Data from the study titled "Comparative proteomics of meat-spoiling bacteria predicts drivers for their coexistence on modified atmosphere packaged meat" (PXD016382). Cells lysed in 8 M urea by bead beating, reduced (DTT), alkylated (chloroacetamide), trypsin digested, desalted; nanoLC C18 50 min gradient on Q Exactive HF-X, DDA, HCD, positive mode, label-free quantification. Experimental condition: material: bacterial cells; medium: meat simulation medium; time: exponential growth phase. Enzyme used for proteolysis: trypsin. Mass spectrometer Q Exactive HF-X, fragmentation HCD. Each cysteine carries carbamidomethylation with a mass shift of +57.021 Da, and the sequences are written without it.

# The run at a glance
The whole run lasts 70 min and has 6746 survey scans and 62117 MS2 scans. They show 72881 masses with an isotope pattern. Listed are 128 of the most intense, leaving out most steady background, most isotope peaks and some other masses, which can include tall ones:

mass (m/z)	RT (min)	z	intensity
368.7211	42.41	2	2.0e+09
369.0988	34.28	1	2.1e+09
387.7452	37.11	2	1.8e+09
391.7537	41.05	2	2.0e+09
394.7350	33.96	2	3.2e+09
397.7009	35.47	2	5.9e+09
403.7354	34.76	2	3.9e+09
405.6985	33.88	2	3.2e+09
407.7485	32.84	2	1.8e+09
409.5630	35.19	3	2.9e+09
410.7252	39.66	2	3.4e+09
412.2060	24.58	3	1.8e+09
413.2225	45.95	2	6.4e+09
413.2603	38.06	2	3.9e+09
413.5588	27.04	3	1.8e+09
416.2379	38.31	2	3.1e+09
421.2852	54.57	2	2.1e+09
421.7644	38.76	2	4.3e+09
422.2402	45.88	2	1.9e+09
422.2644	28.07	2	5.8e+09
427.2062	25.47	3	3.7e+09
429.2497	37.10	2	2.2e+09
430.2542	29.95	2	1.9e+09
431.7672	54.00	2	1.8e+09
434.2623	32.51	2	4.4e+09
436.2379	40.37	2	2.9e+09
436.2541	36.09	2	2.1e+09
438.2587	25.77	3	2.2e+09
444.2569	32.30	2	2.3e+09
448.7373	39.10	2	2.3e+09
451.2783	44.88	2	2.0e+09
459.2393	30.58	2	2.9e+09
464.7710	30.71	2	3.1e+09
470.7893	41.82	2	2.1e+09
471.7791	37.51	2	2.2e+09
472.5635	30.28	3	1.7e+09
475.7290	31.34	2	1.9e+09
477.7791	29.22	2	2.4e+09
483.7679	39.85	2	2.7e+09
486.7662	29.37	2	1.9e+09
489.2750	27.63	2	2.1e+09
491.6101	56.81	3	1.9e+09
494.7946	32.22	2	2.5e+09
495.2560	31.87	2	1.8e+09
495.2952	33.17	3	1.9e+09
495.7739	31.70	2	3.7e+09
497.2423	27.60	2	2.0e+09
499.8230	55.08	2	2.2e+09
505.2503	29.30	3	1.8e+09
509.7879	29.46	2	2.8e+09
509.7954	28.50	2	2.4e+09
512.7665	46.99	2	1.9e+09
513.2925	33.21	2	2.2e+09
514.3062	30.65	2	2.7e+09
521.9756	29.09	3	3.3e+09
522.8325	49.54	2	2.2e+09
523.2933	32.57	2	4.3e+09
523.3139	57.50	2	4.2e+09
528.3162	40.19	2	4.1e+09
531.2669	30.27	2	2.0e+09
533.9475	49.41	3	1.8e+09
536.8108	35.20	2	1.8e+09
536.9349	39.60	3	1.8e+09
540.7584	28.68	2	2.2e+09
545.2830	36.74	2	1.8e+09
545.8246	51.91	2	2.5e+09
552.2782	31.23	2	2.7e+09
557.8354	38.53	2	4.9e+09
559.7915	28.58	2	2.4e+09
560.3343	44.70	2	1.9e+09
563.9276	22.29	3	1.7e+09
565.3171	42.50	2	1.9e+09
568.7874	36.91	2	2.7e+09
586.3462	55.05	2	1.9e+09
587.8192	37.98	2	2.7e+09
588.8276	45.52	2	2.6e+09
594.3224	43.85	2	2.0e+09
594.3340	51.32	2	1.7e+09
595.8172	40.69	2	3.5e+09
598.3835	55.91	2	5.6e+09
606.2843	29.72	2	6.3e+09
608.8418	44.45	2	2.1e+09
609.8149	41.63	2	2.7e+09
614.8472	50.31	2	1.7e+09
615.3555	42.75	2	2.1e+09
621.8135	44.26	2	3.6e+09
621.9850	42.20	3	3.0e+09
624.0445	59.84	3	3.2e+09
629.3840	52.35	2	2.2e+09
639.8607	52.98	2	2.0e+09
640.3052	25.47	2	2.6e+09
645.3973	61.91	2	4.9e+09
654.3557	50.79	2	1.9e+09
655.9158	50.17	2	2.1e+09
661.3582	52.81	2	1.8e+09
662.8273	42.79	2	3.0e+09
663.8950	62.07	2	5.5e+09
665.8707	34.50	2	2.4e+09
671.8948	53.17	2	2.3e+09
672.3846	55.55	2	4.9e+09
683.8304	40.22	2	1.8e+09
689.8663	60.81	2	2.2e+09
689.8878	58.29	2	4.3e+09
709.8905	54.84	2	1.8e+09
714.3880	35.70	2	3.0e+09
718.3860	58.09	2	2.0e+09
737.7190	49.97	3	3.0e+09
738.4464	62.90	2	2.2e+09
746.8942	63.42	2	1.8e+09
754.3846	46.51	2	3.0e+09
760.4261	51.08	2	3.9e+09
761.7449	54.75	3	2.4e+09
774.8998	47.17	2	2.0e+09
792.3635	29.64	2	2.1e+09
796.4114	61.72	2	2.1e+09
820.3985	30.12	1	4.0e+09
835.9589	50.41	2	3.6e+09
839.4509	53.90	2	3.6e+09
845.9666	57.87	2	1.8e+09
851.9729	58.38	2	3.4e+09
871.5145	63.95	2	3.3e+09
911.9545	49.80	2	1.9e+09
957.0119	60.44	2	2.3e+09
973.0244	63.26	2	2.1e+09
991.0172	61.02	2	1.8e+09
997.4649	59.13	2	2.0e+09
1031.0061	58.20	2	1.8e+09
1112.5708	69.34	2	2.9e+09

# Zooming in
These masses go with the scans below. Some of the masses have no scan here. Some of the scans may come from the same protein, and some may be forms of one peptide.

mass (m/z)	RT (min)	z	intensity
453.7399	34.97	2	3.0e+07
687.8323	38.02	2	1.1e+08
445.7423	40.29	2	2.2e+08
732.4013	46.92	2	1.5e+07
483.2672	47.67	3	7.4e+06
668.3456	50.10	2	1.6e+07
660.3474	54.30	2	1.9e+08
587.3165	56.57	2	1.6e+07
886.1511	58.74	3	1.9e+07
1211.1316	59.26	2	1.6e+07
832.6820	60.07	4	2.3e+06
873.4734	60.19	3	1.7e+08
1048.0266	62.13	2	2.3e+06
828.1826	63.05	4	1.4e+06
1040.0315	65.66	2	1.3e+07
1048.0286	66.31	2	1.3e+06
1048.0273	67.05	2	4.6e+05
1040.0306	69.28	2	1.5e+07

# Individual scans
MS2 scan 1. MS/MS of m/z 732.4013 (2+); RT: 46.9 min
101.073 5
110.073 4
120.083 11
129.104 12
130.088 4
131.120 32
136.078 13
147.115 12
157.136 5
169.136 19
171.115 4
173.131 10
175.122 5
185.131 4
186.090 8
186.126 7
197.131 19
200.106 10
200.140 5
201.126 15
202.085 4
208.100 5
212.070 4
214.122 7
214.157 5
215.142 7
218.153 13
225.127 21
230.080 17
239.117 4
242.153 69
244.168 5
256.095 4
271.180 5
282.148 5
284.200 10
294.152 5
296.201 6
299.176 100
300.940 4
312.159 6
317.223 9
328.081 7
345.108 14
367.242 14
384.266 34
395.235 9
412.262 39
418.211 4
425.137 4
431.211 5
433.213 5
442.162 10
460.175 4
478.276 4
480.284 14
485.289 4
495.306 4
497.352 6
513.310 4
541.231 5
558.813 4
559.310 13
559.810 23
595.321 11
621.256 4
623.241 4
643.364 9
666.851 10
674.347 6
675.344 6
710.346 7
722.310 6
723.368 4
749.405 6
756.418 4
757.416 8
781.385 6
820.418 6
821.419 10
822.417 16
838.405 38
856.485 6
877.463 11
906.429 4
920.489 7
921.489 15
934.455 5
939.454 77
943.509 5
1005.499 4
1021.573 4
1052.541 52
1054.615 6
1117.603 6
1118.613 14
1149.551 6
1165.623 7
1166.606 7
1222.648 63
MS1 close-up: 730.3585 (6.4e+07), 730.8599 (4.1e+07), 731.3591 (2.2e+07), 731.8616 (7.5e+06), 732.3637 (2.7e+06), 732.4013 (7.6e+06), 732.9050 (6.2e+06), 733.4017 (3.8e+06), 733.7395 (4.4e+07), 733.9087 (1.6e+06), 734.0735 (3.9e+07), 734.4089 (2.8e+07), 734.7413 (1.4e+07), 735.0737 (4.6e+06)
Putative IDs:
1. IQGLITGADDYVAK (prob. 99%)
Source protein: DNA-binding response regulator (CKN69_02340, A0A2R8A4P0)
Marked peaks: 299.176 (b3); 939.454 (y9); 242.153 (b2); 1222.648 (y12); 1052.541 (y10); 412.262 (b4); 838.405 (y8); 384.266 (a4); 225.127 (b2-NH3); 197.131 (int(IT-H2O)); 201.126 (y2-NH3); 480.284 (y4); 218.153 (y2); 136.078 (Imm-Y); 129.104 (y1-H2O); 147.115 (y1); 595.321 (y5); 284.200 (int(GLI)); 666.851 (y13-H2O 2+); 317.223 (y3); 395.235 (b4-NH3); 186.090 (int(QG)); 710.346 (y6); 215.142 (int(IT)); 1165.623 (y11); 781.385 (y7); 214.157 (a2); 282.148 (b3-NH3); 271.180 (a3); 101.073 (Imm-Q); 200.140 (y2-H2O); 171.115 (int(GL)); 130.088 (y1-NH3)

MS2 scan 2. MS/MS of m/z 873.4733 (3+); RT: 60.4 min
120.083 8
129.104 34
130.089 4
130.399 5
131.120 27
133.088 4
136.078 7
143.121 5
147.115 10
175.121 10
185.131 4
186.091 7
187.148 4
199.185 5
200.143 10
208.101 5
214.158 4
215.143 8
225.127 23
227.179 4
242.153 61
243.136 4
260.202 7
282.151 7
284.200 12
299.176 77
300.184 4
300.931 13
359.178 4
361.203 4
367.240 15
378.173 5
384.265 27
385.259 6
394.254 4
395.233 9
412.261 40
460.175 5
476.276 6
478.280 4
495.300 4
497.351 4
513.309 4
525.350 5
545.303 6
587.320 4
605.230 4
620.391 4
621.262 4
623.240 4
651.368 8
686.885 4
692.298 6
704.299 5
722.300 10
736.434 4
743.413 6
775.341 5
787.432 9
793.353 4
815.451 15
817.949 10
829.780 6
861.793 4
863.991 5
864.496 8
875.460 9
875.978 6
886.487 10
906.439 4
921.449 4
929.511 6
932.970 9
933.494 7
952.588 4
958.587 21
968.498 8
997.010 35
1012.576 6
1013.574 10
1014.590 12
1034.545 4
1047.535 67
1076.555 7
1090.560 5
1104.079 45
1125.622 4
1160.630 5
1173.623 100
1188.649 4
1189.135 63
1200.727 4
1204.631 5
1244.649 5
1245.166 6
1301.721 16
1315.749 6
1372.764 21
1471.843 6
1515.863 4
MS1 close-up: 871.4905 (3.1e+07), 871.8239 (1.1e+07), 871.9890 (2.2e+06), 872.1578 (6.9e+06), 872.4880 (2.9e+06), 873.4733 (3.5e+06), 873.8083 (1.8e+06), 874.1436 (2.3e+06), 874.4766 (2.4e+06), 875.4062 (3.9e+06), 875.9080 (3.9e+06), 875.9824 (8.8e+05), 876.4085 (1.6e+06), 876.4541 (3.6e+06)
Relative to scan 1, this peptide measures about 1154.61 Da heavier. Shared peaks include scan 1's b2, b3 and b4. Shifted by that mass: that scan's y1 to 1301.721 (y11 here), y2 to 1372.764 (y12 here), y3 to 1471.843 (y13 here).
Putative IDs:
1. IQGLITGADDYVAKPFNPLEVMAR (prob. 99%)
Source protein: DNA-binding response regulator (CKN69_02340, A0A2R8A4P0)
Marked peaks: 1173.623 (y10); 299.176 (b3); 1047.535 (y19 2+); 1189.135 (y22 2+); 242.153 (b2); 1104.079 (y20 2+); 412.261 (b4); 997.010 (y18 2+); 384.265 (a4); 225.127 (b2-NH3); 1372.764 (y12); 1301.721 (y11); 815.451 (y7); 284.200 (int(GLI)); 200.143 (int(AK)); 175.121 (y1); 817.949 (y14 2+); 875.460 (y15 2+); 395.233 (b4-NH3); 932.970 (y16 2+); 968.498 (y17 2+); 651.368 (y11 2+); 120.083 (Imm-F); 215.143 (int(IT)); 186.091 (int(QG)); 136.078 (Imm-Y); 282.151 (b3-NH3); 929.511 (y8); 476.276 (y4); 1471.843 (y13); 1160.630 (y21 2+); 1244.649 (y23-NH3 2+); 199.185 (int(LI-CO)); 525.350 (b5); 378.173 (int(DYV)); 686.885 (y12 2+); 359.178 (int(PFN)); 214.158 (a2); 187.148 (int(IT-CO)); 227.179 (int(LI)); 394.254 (b4-H2O); 587.320 (y10 2+); 497.351 (a5); 243.136 (int(LE))
Probable second peptide in the scan: KTSIDELPQIFNVLK, charge 2, m/z 873.01; its peaks: 147.115 (y1); 260.202 (y2); 545.303 (b5); 787.432 (b7); 958.587 (y8); 1315.749 (y11); 1515.863 (y13)

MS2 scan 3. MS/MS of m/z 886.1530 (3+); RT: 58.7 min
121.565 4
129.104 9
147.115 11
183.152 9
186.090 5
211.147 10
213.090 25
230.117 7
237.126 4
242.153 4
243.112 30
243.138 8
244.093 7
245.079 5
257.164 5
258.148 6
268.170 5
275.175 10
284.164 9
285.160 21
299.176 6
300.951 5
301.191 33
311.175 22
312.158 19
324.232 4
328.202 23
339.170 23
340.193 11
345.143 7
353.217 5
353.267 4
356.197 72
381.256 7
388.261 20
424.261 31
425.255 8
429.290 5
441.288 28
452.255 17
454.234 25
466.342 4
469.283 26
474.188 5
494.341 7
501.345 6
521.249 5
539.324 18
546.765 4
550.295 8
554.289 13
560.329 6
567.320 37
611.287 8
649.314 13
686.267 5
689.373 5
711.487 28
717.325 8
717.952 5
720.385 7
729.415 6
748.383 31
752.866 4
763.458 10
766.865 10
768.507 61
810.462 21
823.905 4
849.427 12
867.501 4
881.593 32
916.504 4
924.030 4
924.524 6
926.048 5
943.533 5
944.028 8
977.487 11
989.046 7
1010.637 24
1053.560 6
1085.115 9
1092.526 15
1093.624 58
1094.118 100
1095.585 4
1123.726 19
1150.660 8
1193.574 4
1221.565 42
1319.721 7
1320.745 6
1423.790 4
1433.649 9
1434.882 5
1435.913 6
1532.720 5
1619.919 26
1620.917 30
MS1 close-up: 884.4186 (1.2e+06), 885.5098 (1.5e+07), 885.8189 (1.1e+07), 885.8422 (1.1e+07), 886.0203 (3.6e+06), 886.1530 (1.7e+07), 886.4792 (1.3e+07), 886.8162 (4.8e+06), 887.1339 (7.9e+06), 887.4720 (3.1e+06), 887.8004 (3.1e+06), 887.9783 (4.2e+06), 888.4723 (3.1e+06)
Putative IDs:
1. RSNYQVTQDEPDVLEIGPLIIQK as its M+1 isotope (prob. 99%)
Source protein: DNA-binding response regulator (CKN69_02340, A0A2R8A4P0)
Marked peaks: 768.507 (y7); 1221.565 (b10); 881.593 (y8); 748.383 (b6); 711.487 (y6); 1010.637 (y9); 388.261 (y3); 1123.726 (y10); 312.158 (int(PDV)); 1092.526 (b9); 649.314 (b5); 554.289 (int(PDVLE)); 849.427 (b7); 147.115 (y1); 977.487 (b8); 275.175 (y2); 766.865 (b13 2+); 1433.649 (b12); 129.104 (y1-H2O); 611.287 (b10 2+); 717.325 (b12 2+); 345.143 (int(TQD)); 720.385 (a6); 381.256 (int(IGPL)); 258.148 (y2-NH3); 501.345 (y4); 474.188 (int(TQDE)); 1434.882 (y13); 268.170 (int(IGP)); 1532.720 (b13); 257.164 (y2-H2O); 521.249 (b4); 1193.574 (a10); 546.765 (b9 2+); 324.232 (int(PLI))

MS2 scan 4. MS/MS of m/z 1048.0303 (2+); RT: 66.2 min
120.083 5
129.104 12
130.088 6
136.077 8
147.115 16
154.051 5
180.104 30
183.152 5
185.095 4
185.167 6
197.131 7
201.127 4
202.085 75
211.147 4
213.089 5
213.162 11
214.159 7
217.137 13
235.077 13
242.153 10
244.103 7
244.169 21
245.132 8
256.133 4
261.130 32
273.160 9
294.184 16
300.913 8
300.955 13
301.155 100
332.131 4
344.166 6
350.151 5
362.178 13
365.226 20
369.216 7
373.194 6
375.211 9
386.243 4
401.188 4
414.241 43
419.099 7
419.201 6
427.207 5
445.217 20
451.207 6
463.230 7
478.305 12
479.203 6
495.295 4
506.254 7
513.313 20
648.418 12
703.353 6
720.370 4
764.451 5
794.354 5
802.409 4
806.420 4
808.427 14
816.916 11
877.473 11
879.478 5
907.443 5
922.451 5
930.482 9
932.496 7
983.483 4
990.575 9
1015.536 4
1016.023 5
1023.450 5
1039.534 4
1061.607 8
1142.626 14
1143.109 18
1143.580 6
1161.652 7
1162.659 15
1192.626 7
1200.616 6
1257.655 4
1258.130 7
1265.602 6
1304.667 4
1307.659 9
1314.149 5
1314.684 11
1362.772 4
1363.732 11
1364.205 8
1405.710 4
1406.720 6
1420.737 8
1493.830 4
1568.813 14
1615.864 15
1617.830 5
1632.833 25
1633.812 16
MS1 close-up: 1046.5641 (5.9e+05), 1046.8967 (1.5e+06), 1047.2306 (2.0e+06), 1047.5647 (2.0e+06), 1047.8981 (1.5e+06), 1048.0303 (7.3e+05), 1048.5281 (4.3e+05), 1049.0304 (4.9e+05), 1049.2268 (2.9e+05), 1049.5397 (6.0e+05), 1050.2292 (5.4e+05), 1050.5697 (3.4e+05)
Putative IDs:
1. IM[+15.9949]TTPDIDLM[+15.9949]VLDVMMPK (prob. 99%)
Source protein: DNA-binding response regulator (CKN69_02340, A0A2R8A4P0)
Marked peaks: 261.130 (b2); 1632.833 (y14); 244.169 (y2); 445.217 (b4-H2O); 147.115 (y1); 362.178 (b3); 129.104 (y1-H2O); 816.916 (y14 2+); 1307.659 (y11); 375.211 (y3); 1420.737 (y12); 463.230 (b4); 506.254 (y4); 1192.626 (y10); 932.496 (y8); 197.131 (b2-CH4SO); 130.088 (y1-NH3); 344.166 (b3-H2O); 1016.023 (precursor-CH4SO 2+)
Probable second peptide in the scan: SNVLVLDDPTNHLDLESITALNDGLIAFK, charge 3, m/z 1046.57; its peaks: 202.085 (b2); 294.184 (y2); 301.155 (b3); 365.226 (y3); 414.241 (b4); 513.313 (b5); 648.418 (y6); 990.575 (y9); 1061.607 (y10); 1162.659 (y11); 1362.772 (y13)

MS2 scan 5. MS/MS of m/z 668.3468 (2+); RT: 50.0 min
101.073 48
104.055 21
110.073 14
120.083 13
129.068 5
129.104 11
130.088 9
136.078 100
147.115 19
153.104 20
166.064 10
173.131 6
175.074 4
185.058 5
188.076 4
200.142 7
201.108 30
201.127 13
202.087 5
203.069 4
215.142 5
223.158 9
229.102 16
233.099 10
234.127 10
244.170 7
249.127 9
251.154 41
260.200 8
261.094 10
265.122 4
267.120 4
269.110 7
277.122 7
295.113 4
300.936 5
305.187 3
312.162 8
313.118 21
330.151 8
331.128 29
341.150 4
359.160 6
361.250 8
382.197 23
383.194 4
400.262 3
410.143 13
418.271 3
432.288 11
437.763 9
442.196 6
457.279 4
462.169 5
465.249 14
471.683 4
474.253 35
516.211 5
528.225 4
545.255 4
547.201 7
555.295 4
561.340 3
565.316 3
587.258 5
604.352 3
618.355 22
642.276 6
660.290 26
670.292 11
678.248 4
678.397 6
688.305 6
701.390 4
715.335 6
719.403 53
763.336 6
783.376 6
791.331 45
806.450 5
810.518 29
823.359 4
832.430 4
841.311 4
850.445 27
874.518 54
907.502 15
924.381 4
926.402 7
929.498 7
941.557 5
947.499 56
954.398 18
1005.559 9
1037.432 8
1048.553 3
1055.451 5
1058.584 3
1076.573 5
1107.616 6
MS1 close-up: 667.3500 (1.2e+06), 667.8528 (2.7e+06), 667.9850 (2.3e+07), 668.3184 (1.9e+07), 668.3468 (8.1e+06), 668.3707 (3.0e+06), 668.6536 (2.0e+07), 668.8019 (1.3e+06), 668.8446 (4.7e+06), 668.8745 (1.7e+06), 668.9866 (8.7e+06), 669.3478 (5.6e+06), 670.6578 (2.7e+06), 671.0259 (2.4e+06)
Putative IDs:
1. DSQMPVLM[+15.9949]LSAK (prob. 99%)
Source protein: DNA-binding response regulator (CKN69_02340, A0A2R8A4P0)
Marked peaks: 874.518 (y8); 101.073 (Imm-Q); 810.518 (y8-CH4SO); 331.128 (b3); 104.055 (Imm-M); 313.118 (b3-H2O); 147.115 (y1); 201.127 (y2-NH3); 129.104 (y1-H2O); 437.763 (y8 2+); 130.088 (y1-NH3); 1005.559 (y9); 200.142 (y2-H2O); 678.397 (y6); 185.058 (b2-H2O); 941.557 (y9-CH4SO); 462.169 (b4); 203.069 (b2); 175.074 (a2); 565.316 (y5); 400.262 (y4-H2O); 305.187 (y3); 418.271 (y4)
Probable second peptide in the scan: LHMYDMYTPMTGEATIK, charge 3, m/z 667.98; its peaks: 251.154 (b2); 260.200 (y2); 361.250 (y3); 382.197 (b3); 432.288 (y4); 618.355 (y6); 660.290 (b5); 719.403 (y7); 791.331 (b6); 850.445 (y8); 947.499 (y9); 954.398 (b7); 1048.553 (y10); 1055.451 (b8)

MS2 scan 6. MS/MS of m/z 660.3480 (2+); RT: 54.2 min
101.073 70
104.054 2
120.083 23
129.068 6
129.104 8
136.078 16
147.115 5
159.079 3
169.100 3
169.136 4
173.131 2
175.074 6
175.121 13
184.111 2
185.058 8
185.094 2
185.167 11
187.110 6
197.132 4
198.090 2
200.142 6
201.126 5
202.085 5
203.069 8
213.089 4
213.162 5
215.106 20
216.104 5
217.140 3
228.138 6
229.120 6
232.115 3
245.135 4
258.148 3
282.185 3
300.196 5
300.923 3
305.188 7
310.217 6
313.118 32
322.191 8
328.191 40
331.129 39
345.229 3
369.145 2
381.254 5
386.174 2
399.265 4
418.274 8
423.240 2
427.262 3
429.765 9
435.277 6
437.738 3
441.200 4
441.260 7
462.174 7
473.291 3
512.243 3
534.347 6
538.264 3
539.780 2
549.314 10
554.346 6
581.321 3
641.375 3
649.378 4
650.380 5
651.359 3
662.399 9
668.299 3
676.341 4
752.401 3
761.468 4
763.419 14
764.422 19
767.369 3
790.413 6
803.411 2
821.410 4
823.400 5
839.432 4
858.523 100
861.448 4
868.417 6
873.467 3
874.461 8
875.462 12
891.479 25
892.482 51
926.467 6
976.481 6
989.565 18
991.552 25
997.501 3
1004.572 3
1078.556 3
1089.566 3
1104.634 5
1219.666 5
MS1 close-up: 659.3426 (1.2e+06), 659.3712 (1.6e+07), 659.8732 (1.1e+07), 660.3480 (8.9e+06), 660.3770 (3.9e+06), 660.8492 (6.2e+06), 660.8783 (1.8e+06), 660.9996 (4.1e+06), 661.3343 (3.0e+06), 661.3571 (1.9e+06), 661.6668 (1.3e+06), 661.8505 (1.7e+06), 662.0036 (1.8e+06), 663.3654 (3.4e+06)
Relative to scan 5, this peptide measures about 16.00 Da lighter. Shared peaks include scan 5's b2, b3, b4, y1, y3 and y4. Shifted by that mass, divided by the ion's charge: that scan's y5 to 549.314, y6 to 662.399, y8 to 858.523, y8 2+ to 429.765, y9 to 989.565.
Putative IDs:
1. DSQMPVLMLSAK (prob. 99%)
Source protein: DNA-binding response regulator (CKN69_02340, A0A2R8A4P0)
Marked peaks: 858.523 (y8); 101.073 (Imm-Q); 331.129 (b3); 313.118 (b3-H2O); 989.565 (y9); 549.314 (y5); 662.399 (y6); 429.765 (y8 2+); 129.104 (y1-H2O); 185.058 (b2-H2O); 418.274 (y4); 203.069 (b2); 441.260 (int(MPVL)); 305.188 (y3); 462.174 (b4); 175.074 (a2); 554.346 (int(PVLML)); 200.142 (y2-H2O); 310.217 (int(PVL)); 147.115 (y1); 201.126 (y2-NH3); 761.468 (y7); 997.501 (b9-H2O); 641.375 (int(PVLMLS)); 104.054 (Imm-M)
Probable second peptide in the scan: VDLVQNDVLFR, charge 2, m/z 659.37; its peaks: 175.121 (y1); 215.106 (b2); 322.191 (y2); 328.191 (b3); 427.262 (b4); 435.277 (y3); 534.347 (y4); 649.378 (y5); 763.419 (y6); 891.479 (y7)

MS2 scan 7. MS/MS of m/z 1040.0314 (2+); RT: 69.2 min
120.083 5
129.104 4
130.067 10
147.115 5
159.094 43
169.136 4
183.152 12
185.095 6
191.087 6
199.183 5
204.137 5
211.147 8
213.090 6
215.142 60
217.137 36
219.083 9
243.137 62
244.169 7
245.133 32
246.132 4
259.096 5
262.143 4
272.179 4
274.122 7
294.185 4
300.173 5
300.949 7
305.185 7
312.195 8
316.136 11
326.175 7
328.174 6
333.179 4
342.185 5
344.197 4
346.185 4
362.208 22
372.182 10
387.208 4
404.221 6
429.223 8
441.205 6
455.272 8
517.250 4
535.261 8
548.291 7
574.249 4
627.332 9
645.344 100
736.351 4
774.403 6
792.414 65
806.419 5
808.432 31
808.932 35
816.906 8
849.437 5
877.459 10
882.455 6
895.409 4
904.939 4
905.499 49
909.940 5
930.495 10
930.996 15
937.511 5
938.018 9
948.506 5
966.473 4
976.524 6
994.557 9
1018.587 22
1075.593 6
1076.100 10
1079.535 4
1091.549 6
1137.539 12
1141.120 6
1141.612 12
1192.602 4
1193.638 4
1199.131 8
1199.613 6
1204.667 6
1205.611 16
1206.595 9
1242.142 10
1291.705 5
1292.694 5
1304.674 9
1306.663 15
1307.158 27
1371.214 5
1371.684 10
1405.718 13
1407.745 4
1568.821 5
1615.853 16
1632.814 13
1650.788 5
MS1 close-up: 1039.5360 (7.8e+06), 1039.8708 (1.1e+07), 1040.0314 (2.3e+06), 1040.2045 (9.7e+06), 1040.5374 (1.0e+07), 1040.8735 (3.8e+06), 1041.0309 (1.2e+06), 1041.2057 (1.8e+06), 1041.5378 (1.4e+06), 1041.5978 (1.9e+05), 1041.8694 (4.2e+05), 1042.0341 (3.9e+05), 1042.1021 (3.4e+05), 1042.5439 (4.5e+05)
Putative IDs:
1. IMTTPDIDLMVLDVM[+15.9949]MPK (prob. 45%)
2. IMTTPDIDLMVLDVMM[+15.9949]PK (prob. 40%)
Source protein: DNA-binding response regulator (CKN69_02340, A0A2R8A4P0)
Marked peaks (best match): 217.137 (a2); 245.133 (b2); 1632.814 (y14); 930.495 (y8-H2O); 816.906 (y14 2+); 429.223 (b4-H2O); 244.169 (y2); 328.174 (b3-H2O); 849.437 (y7); 948.506 (y8); 147.115 (y1); 1568.821 (y14-CH4SO); 1192.602 (y10); 129.104 (y1-H2O); 1079.535 (y9); 346.185 (b3); 736.351 (y6)

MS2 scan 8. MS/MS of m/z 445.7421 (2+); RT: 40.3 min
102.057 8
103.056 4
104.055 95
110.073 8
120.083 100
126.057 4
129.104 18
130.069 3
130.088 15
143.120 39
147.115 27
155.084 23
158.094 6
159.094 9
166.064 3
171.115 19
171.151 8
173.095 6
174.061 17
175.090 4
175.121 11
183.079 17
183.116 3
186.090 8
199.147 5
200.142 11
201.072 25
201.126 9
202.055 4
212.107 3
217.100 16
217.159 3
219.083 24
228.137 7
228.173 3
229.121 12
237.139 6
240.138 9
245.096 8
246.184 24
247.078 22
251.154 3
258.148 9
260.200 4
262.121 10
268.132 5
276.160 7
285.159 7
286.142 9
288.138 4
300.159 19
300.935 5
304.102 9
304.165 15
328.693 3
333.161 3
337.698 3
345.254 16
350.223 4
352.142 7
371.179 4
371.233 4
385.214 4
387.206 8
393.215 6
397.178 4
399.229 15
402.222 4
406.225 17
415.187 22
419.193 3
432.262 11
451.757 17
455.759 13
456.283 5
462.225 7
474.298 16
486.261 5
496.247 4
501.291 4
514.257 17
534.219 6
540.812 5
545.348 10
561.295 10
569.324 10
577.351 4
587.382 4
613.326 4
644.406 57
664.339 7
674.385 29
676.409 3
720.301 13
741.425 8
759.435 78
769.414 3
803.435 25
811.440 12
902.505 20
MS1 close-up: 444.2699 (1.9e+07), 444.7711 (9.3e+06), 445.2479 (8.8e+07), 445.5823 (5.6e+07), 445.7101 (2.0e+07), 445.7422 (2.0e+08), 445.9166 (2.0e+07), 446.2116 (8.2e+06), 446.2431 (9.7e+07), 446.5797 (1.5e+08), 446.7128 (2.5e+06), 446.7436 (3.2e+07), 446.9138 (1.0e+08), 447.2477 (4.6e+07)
Putative IDs:
1. MDGIEVVK (prob. 99%)
Source protein: DNA-binding response regulator (CKN69_02340, A0A2R8A4P0)
Marked peaks: 104.055 (Imm-M); 759.435 (y7); 644.406 (y6); 147.115 (y1); 246.184 (y2); 219.083 (a2); 415.187 (int(DGIE)); 247.078 (b2); 300.159 (int(GIE)); 129.104 (y1-H2O); 345.254 (y3); 474.298 (y4); 399.229 (int(GIEV)); 130.088 (y1-NH3); 286.142 (int(DGI)); 304.102 (b3); 102.057 (Imm-E); 741.425 (y7-H2O); 456.283 (y4-H2O); 587.382 (y5); 228.173 (y2-H2O)
Probable second peptide in the scan: FNAVVEEIKER, charge 3, m/z 445.25; its peaks: 175.121 (y1); 262.121 (b2); 304.165 (y2); 333.161 (b3); 432.262 (y3); 545.348 (y4); 803.435 (y6); 902.505 (y7)

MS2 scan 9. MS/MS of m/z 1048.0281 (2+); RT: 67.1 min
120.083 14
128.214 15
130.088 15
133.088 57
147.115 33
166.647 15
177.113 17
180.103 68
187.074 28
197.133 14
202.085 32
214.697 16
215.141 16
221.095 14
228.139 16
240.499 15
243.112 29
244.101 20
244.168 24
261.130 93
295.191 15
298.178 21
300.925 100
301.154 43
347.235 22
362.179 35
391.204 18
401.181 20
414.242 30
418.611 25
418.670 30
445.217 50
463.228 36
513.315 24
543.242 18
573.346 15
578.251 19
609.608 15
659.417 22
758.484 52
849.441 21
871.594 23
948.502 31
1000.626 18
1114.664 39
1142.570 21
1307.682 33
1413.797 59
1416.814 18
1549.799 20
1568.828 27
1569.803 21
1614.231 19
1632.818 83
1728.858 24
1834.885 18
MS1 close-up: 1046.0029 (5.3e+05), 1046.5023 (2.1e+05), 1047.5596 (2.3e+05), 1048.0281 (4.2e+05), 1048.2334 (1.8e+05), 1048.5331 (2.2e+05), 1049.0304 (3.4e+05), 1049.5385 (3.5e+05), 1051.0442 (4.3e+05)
Same precursor as scan 4. A modification may sit on another residue here, which would move the fragments between the two sites. Shared peaks include that scan's b2, b3, b4, y1, y2 and y14.
Putative IDs:
1. IM[+15.9949]TTPDIDLMVLDVMM[+15.9949]PK (prob. 80%)
2. IM[+15.9949]TTPDIDLMVLDVM[+15.9949]MPK (prob. 10%)
Source protein: DNA-binding response regulator (CKN69_02340, A0A2R8A4P0)
Marked peaks (best match): 261.130 (b2); 1632.818 (y14); 445.217 (b4-H2O); 463.228 (b4); 362.179 (b3); 147.115 (y1); 948.502 (y8); 1568.828 (y14-CH4SO); 244.168 (y2); 298.178 (b3-CH4SO); 391.204 (y3); 130.088 (y1-NH3)

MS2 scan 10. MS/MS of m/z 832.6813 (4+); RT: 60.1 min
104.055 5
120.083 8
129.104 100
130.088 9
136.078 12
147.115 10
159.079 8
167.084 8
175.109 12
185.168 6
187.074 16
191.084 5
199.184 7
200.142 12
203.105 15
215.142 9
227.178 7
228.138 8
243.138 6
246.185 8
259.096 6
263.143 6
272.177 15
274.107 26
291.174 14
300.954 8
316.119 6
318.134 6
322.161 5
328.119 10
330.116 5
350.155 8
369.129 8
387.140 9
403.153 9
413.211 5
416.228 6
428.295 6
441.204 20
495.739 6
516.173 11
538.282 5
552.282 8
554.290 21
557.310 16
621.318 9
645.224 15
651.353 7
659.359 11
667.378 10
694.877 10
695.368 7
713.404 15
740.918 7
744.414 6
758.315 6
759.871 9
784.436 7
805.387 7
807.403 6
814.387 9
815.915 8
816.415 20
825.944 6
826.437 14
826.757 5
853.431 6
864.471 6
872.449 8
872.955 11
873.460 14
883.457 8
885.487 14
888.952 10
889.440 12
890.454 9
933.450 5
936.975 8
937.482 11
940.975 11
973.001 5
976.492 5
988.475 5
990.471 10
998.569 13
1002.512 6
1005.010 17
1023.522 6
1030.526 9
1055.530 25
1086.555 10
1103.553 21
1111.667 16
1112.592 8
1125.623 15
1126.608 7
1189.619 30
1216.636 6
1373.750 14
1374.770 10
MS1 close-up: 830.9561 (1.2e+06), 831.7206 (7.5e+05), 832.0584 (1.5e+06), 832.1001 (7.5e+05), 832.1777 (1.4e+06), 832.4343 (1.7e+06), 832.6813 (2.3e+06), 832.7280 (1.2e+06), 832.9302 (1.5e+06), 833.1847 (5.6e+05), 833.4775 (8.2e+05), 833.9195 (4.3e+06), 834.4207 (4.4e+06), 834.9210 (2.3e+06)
Putative IDs:
1. TTDMDKIQGLITGADDYVAKPFNPLEVM[+15.9949]AR as its M+2 isotope (prob. 98%)
Source protein: DNA-binding response regulator (CKN69_02340, A0A2R8A4P0)
Marked peaks: 1189.619 (y10); 1055.530 (y19 2+); 1103.553 (b10); 1005.010 (y18 2+); 557.310 (y5-CH4SO); 203.105 (b2); 1125.623 (y10-CH4SO); 136.078 (Imm-Y); 175.109 (a2); 659.359 (y11 2+); 940.975 (y16 2+); 694.877 (y12 2+); 990.471 (b9); 621.318 (y5); 552.282 (b10 2+); 120.083 (Imm-F); 883.457 (y15 2+); 805.387 (b7); 416.228 (y7 2+); 744.414 (y13 2+); 318.134 (b3); 825.944 (y14 2+); 1216.636 (b11); 495.739 (b9 2+); 973.001 (y18-CH4SO 2+); 976.492 (y17 2+); 933.450 (b8); 104.055 (Imm-M)

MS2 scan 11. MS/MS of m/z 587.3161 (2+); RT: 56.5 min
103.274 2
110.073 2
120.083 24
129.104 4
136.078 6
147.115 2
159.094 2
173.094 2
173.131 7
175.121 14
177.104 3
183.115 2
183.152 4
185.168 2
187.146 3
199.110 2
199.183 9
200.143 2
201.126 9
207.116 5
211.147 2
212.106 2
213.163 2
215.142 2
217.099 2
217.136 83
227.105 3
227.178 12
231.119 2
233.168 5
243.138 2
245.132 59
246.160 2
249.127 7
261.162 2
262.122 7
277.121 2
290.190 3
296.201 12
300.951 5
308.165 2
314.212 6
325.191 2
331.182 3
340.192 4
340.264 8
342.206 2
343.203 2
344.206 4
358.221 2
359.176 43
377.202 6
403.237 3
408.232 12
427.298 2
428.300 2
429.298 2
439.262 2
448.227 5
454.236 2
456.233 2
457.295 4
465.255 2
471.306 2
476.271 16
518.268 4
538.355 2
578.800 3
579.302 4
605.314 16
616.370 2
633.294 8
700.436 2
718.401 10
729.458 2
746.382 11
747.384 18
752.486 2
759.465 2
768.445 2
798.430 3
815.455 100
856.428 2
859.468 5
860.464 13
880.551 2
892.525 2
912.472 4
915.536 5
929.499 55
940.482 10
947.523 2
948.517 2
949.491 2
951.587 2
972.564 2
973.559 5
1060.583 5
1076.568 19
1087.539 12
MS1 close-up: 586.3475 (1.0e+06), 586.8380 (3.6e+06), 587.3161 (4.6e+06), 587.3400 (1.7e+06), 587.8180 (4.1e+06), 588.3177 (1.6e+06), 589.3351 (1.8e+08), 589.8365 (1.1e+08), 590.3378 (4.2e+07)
Compared with scan 2, the neutral mass is about 1444.78 Da lighter. The peaks in common include that scan's y1, y4, y7 and y8.
Putative IDs:
1. PFNPLEVMAR (prob. 99%)
Source protein: DNA-binding response regulator (CKN69_02340, A0A2R8A4P0)
Marked peaks: 815.455 (y7); 217.136 (a2); 245.132 (b2); 929.499 (y8); 359.176 (b3); 120.083 (Imm-F); 1076.568 (y9); 476.271 (y4); 605.314 (y5); 175.121 (y1); 408.232 (y7 2+); 718.401 (y6); 262.122 (int(FN)); 377.202 (y3); 912.472 (y8-NH3); 340.192 (int(PLE)); 183.152 (int(PL-CO)); 579.302 (precursor-NH3 2+ M+1); 578.800 (precursor-NH3 2+); 798.430 (y7-NH3); 331.182 (a3); 211.147 (int(PL)); 465.255 (y8 2+); 212.106 (int(NP)); 325.191 (int(NPL)); 231.119 (int(VM)); 215.142 (int(LE-CO)); 439.262 (int(PLEV)); 456.233 (b4); 454.236 (int(NPLE)); 246.160 (y2); 243.138 (int(LE)); 342.206 (int(LEV))

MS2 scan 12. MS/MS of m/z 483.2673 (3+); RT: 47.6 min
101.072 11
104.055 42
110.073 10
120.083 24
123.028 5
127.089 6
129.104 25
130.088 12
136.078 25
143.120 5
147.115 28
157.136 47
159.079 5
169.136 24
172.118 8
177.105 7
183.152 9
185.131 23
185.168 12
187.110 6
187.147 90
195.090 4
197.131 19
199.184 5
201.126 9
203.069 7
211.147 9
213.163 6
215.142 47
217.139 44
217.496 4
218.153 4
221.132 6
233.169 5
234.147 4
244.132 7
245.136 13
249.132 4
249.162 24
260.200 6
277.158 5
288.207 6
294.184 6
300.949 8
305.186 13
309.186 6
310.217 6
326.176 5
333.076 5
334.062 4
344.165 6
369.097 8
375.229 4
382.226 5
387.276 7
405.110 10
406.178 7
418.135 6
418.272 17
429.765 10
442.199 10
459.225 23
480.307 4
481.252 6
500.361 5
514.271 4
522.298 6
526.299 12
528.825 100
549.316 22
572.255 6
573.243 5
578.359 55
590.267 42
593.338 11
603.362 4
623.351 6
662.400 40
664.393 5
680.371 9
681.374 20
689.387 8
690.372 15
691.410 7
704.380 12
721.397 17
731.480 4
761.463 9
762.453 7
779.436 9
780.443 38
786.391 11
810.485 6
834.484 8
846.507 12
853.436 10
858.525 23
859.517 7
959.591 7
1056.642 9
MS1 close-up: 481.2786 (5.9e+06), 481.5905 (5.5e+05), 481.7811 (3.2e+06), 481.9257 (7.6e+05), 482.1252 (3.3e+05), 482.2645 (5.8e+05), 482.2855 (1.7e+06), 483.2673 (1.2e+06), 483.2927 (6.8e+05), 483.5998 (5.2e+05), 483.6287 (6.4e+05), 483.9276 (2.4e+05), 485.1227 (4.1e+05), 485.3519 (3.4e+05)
Relative to scan 6, the neutral mass is about 128.10 Da heavier. Shared peaks include scan 6's y1, y3, y4, y5, y6, y7, y8 and y8 2+. Shifted by that mass: scan 6's b3 to 459.225 (b4 here), b4 to 590.267 (b5 here).
Putative IDs:
1. KDSQMPVLMLSAK (prob. 99%)
Source protein: DNA-binding response regulator (CKN69_02340, A0A2R8A4P0)
Marked peaks: 104.055 (Imm-M); 590.267 (b5); 662.400 (y6); 147.115 (y1); 129.104 (y1-H2O); 858.525 (y8); 459.225 (b4); 549.316 (y5); 418.272 (y4); 305.186 (y3); 130.088 (y1-NH3); 101.072 (Imm-Q); 786.391 (b7); 442.199 (b4-NH3); 429.765 (y8 2+); 761.463 (y7); 201.126 (y2-NH3); 244.132 (b2); 344.165 (b6 2+); 572.255 (b5-H2O); 310.217 (int(PVL)); 573.243 (b5-NH3); 218.153 (y2)

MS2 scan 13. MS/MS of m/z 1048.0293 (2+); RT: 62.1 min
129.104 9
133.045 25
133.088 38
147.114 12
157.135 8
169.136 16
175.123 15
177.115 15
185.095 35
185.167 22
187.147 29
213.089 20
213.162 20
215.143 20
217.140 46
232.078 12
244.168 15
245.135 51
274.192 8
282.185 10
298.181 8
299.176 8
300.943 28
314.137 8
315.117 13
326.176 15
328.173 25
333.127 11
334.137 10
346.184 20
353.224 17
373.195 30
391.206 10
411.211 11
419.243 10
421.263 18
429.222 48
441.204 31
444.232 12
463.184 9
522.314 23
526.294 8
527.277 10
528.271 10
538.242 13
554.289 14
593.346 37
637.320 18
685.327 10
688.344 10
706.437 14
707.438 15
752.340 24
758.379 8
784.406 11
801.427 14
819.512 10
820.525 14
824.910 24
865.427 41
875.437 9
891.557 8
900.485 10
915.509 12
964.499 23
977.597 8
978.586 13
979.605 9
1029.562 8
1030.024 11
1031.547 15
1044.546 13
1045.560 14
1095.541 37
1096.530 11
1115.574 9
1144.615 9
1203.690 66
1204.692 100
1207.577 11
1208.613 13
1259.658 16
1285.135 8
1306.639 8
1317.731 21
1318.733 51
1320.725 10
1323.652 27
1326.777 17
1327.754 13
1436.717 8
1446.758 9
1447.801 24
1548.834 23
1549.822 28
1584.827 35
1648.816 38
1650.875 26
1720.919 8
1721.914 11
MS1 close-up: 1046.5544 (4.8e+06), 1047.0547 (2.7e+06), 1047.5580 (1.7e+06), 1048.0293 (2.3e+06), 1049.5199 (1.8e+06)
Putative IDs:
1. IMTTPDIDLMVLDVM[+15.9949]M[+15.9949]PK (prob. 99%)
Source protein: DNA-binding response regulator (CKN69_02340, A0A2R8A4P0)
Marked peaks: 245.135 (b2); 429.222 (b4-H2O); 217.140 (a2); 865.427 (y7); 1648.816 (y14); 1095.541 (y9); 1584.827 (y14-CH4SO); 441.204 (int(PDID)); 1323.652 (y11); 328.173 (b3-H2O); 824.910 (y14 2+); 752.340 (y6); 964.499 (y8); 346.184 (b3); 637.320 (y5); 1259.658 (y11-CH4SO); 244.168 (y2); 326.176 (int(PDI)); 554.289 (int(PDIDL)); 801.427 (y7-CH4SO); 1208.613 (y10); 538.242 (y4); 147.114 (y1); 391.206 (y3); 685.327 (int(PDIDLM)); 688.344 (y6-CH4SO); 875.437 (y15 2+); 129.104 (y1-H2O); 1436.717 (y12); 314.137 (int(TPD)); 1306.639 (y11-NH3)
Probable second peptide in the scan: IVCATTENPESALLATFVR, charge 2, m/z 1046.55; its peaks: 175.123 (y1); 213.162 (b2); 274.192 (y2); 373.195 (b3); 421.263 (y3); 444.232 (b4); 593.346 (y5); 706.437 (y6); 1203.690 (y11); 1317.731 (y12)

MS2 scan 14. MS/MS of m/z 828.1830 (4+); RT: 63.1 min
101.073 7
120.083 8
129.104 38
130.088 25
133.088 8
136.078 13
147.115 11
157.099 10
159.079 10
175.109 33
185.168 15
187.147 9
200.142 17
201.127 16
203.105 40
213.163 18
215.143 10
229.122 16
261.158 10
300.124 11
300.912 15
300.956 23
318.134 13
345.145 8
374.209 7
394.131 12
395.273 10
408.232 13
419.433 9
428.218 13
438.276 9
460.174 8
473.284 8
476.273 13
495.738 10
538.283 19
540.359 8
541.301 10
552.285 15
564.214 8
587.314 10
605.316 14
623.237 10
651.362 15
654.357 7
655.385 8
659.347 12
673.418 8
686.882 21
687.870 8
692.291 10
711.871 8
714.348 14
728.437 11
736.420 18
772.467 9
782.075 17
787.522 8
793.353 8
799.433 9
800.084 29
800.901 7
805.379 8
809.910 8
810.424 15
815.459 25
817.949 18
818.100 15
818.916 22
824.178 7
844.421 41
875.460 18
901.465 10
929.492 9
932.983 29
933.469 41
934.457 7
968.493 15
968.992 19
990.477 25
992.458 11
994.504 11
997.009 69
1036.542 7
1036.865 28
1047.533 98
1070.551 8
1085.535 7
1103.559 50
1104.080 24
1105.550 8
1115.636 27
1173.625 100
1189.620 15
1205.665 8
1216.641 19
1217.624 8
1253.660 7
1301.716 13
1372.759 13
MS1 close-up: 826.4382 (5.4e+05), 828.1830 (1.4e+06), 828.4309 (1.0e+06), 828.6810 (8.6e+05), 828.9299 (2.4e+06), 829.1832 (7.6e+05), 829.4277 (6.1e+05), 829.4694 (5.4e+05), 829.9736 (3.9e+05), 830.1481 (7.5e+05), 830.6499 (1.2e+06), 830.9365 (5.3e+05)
Compared with scan 2, the neutral mass is about 691.30 Da heavier. Recurring here: scan 2's y12 2+, y14 2+, y15 2+, y16 2+, y17 2+, y18 2+, y19 2+ and y20 2+. Shifted by that mass: that scan's b3 to 990.477 (b9 here), b4 to 1103.559 (b10 here), b5 to 1216.641 (b11 here).
Putative IDs:
1. TTDMDKIQGLITGADDYVAKPFNPLEVMAR (prob. 99%)
Source protein: DNA-binding response regulator (CKN69_02340, A0A2R8A4P0)
Marked peaks: 1173.625 (y10); 1047.533 (y19 2+); 997.009 (y18 2+); 1103.559 (b10); 203.105 (b2); 175.109 (a2); 932.983 (y16 2+); 990.477 (b9); 815.459 (y7); 1104.080 (y20 2+); 686.882 (y12 2+); 968.992 (y17 2+ M+1); 1216.641 (b11); 875.460 (y15 2+); 817.949 (y14 2+); 736.420 (y13 2+); 200.142 (int(AK)); 229.122 (int(EV)); 201.127 (int(EV-CO)); 651.362 (y11 2+); 552.285 (b10 2+); 968.493 (y17 2+); 605.316 (y5); 408.232 (y7 2+); 136.078 (Imm-Y); 1301.716 (y11); 476.273 (y4); 1372.759 (y12); 318.134 (b3); 659.347 (b12 2+); 394.131 (int(DDY)); 300.124 (b3-H2O); 495.738 (b9 2+); 215.143 (int(IT)); 692.291 (b6); 159.079 (int(TG)); 587.314 (y10 2+); 929.492 (y8); 187.147 (int(IT-CO)); 805.379 (b7); 345.145 (int(TGAD)); 120.083 (Imm-F); 101.073 (Imm-Q); 1085.535 (b10-H2O); 1036.542 (y28 3+)

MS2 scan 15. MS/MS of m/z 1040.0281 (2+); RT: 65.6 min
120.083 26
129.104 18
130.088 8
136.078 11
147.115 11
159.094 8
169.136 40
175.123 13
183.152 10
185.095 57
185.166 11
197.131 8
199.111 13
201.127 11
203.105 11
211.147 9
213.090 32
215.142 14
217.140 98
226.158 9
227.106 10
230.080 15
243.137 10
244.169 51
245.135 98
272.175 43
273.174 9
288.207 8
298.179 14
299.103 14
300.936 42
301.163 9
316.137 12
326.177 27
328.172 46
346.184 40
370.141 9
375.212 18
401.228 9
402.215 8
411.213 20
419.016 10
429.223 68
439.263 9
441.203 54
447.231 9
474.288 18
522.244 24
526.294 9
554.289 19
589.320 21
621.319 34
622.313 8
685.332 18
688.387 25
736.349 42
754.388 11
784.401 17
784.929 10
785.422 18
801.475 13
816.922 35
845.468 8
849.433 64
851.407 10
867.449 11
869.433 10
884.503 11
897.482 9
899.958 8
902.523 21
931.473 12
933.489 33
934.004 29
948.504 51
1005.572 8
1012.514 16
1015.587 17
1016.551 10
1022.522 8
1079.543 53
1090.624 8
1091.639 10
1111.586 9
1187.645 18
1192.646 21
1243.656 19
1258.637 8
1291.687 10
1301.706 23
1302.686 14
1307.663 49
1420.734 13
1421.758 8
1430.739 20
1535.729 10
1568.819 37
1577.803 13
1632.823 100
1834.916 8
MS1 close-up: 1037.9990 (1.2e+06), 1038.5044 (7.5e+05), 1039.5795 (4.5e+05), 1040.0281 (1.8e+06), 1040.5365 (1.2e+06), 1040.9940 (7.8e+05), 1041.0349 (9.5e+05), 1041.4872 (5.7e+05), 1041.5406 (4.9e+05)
Against scan 13, this peptide measures about 16.00 Da lighter. The peaks in common include that scan's b2, b3, y1 and y2. Shifted by that mass: that scan's y3 to 375.212, y4 to 522.244, y5 to 621.319, y6 to 736.349, y7 to 849.433.
Putative IDs:
1. IMTTPDIDLMVLDVM[+15.9949]MPK (prob. 98%)
Source protein: DNA-binding response regulator (CKN69_02340, A0A2R8A4P0)
Marked peaks: 1632.823 (y14); 217.140 (a2); 245.135 (b2); 429.223 (b4-H2O); 849.433 (y7); 185.095 (int(PD-CO)); 441.203 (int(PDID)); 1079.543 (y9); 948.504 (y8); 244.169 (y2); 1307.663 (y11); 328.172 (b3-H2O); 736.349 (y6); 346.184 (b3); 1568.819 (y14-CH4SO); 816.922 (y14 2+); 621.319 (y5); 213.090 (int(PD)); 326.177 (int(PDI)); 522.244 (y4); 1192.646 (y10); 1243.656 (y11-CH4SO); 554.289 (int(PDIDL)); 685.332 (int(PDIDLM)); 375.212 (y3); 129.104 (y1-H2O); 199.111 (int(TP)); 1420.734 (y12); 931.473 (y8-NH3); 884.503 (y8-CH4SO); 203.105 (int(TT)); 147.115 (y1); 867.449 (y15 2+); 754.388 (b7-H2O); 869.433 (b8-H2O); 226.158 (y2-H2O); 447.231 (b4); 1834.916 (y16); 130.088 (y1-NH3)

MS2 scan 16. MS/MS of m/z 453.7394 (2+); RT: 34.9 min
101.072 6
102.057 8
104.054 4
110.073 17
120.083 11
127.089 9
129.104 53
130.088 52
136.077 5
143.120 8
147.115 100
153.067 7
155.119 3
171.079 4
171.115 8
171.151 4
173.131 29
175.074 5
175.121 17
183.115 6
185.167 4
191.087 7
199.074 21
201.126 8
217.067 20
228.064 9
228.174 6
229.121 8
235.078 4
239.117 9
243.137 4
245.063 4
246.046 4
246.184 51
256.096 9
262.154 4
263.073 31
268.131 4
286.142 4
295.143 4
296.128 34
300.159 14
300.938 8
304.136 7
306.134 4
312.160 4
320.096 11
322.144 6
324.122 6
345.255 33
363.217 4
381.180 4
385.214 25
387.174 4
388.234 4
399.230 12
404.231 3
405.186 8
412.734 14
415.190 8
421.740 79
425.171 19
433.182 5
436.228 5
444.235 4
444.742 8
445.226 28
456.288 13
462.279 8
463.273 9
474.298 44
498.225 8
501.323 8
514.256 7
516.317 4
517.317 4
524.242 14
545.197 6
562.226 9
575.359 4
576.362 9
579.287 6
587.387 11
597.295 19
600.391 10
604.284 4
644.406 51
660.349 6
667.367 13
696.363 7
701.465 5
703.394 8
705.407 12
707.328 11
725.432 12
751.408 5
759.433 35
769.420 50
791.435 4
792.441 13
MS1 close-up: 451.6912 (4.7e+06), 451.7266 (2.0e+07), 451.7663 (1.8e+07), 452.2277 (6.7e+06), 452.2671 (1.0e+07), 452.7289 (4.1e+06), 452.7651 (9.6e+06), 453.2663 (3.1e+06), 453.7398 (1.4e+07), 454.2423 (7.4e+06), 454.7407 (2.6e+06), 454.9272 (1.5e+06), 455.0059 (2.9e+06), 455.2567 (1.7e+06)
Compared with scan 8, this peptide measures about 15.99 Da heavier. Shared peaks include that scan's y1, y2, y3, y4, y5, y6 and y7. Shifted by that mass: that scan's b2 to 263.073, b3 to 320.096.
Putative IDs:
1. M[+15.9949]DGIEVVK (prob. 99%)
Source protein: DNA-binding response regulator (CKN69_02340, A0A2R8A4P0)
Marked peaks: 147.115 (y1); 421.740 (precursor-CH4SO 2+); 129.104 (y1-H2O); 130.088 (y1-NH3); 644.406 (y6); 246.184 (y2); 474.298 (y4); 759.433 (y7); 345.255 (y3); 263.073 (b2); 445.226 (precursor-NH3 2+); 199.074 (b2-CH4SO); 597.295 (b6-CH4SO); 300.159 (int(GIE)); 456.288 (y4-H2O); 399.230 (int(GIEV)); 320.096 (b3); 587.387 (y5); 562.226 (b5); 256.096 (b3-CH4SO); 498.225 (b5-CH4SO); 405.186 (a4); 102.057 (Imm-E); 415.190 (int(DGIE)); 696.363 (b7-CH4SO); 228.174 (y2-H2O); 433.182 (b4); 104.054 (Imm-M); 286.142 (int(DGI)); 245.063 (b2-H2O); 235.078 (a2)

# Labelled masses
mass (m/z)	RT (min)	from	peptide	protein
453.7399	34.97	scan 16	M[+15.9949]DGIEVVK	DNA-binding response regulator (A0A2R8A4P0)
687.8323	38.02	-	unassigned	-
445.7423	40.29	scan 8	MDGIEVVK	DNA-binding response regulator (A0A2R8A4P0)
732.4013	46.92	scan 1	IQGLITGADDYVAK	DNA-binding response regulator (A0A2R8A4P0)
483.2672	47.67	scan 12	KDSQMPVLMLSAK	DNA-binding response regulator (A0A2R8A4P0)
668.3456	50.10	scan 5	DSQMPVLM[+15.9949]LSAK	DNA-binding response regulator (A0A2R8A4P0)
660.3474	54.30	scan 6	DSQMPVLMLSAK	DNA-binding response regulator (A0A2R8A4P0)
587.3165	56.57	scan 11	PFNPLEVMAR	DNA-binding response regulator (A0A2R8A4P0)
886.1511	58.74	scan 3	RSNYQVTQDEPDVLEIGPLIIQK as its M+1 isotope	DNA-binding response regulator (A0A2R8A4P0)
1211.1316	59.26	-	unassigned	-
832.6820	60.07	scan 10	TTDMDKIQGLITGADDYVAKPFNPLEVM[+15.9949]AR as its M+2 isotope	DNA-binding response regulator (A0A2R8A4P0)
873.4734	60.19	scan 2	IQGLITGADDYVAKPFNPLEVMAR	DNA-binding response regulator (A0A2R8A4P0)
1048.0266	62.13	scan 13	IMTTPDIDLMVLDVM[+15.9949]M[+15.9949]PK	DNA-binding response regulator (A0A2R8A4P0)
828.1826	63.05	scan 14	TTDMDKIQGLITGADDYVAKPFNPLEVMAR	DNA-binding response regulator (A0A2R8A4P0)
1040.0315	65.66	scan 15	IMTTPDIDLMVLDVM[+15.9949]MPK	DNA-binding response regulator (A0A2R8A4P0)
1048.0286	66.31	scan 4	IM[+15.9949]TTPDIDLM[+15.9949]VLDVMMPK	DNA-binding response regulator (A0A2R8A4P0)
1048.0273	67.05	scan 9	IM[+15.9949]TTPDIDLMVLDVMM[+15.9949]PK (site uncertain)	DNA-binding response regulator (A0A2R8A4P0)
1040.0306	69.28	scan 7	IMTTPDIDLMVLDVM[+15.9949]MPK (site uncertain)	DNA-binding response regulator (A0A2R8A4P0)

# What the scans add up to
- Scans 1, 2, 3, 4, 5, 6, 7, 8, 9, 10, 11, 12, 13, 14, 15 and 16: 9 peptides of DNA-binding response regulator (CKN69_02340, A0A2R8A4P0). These scans cover residues 40-65, 69-111 and 118-140 of its 229 residues.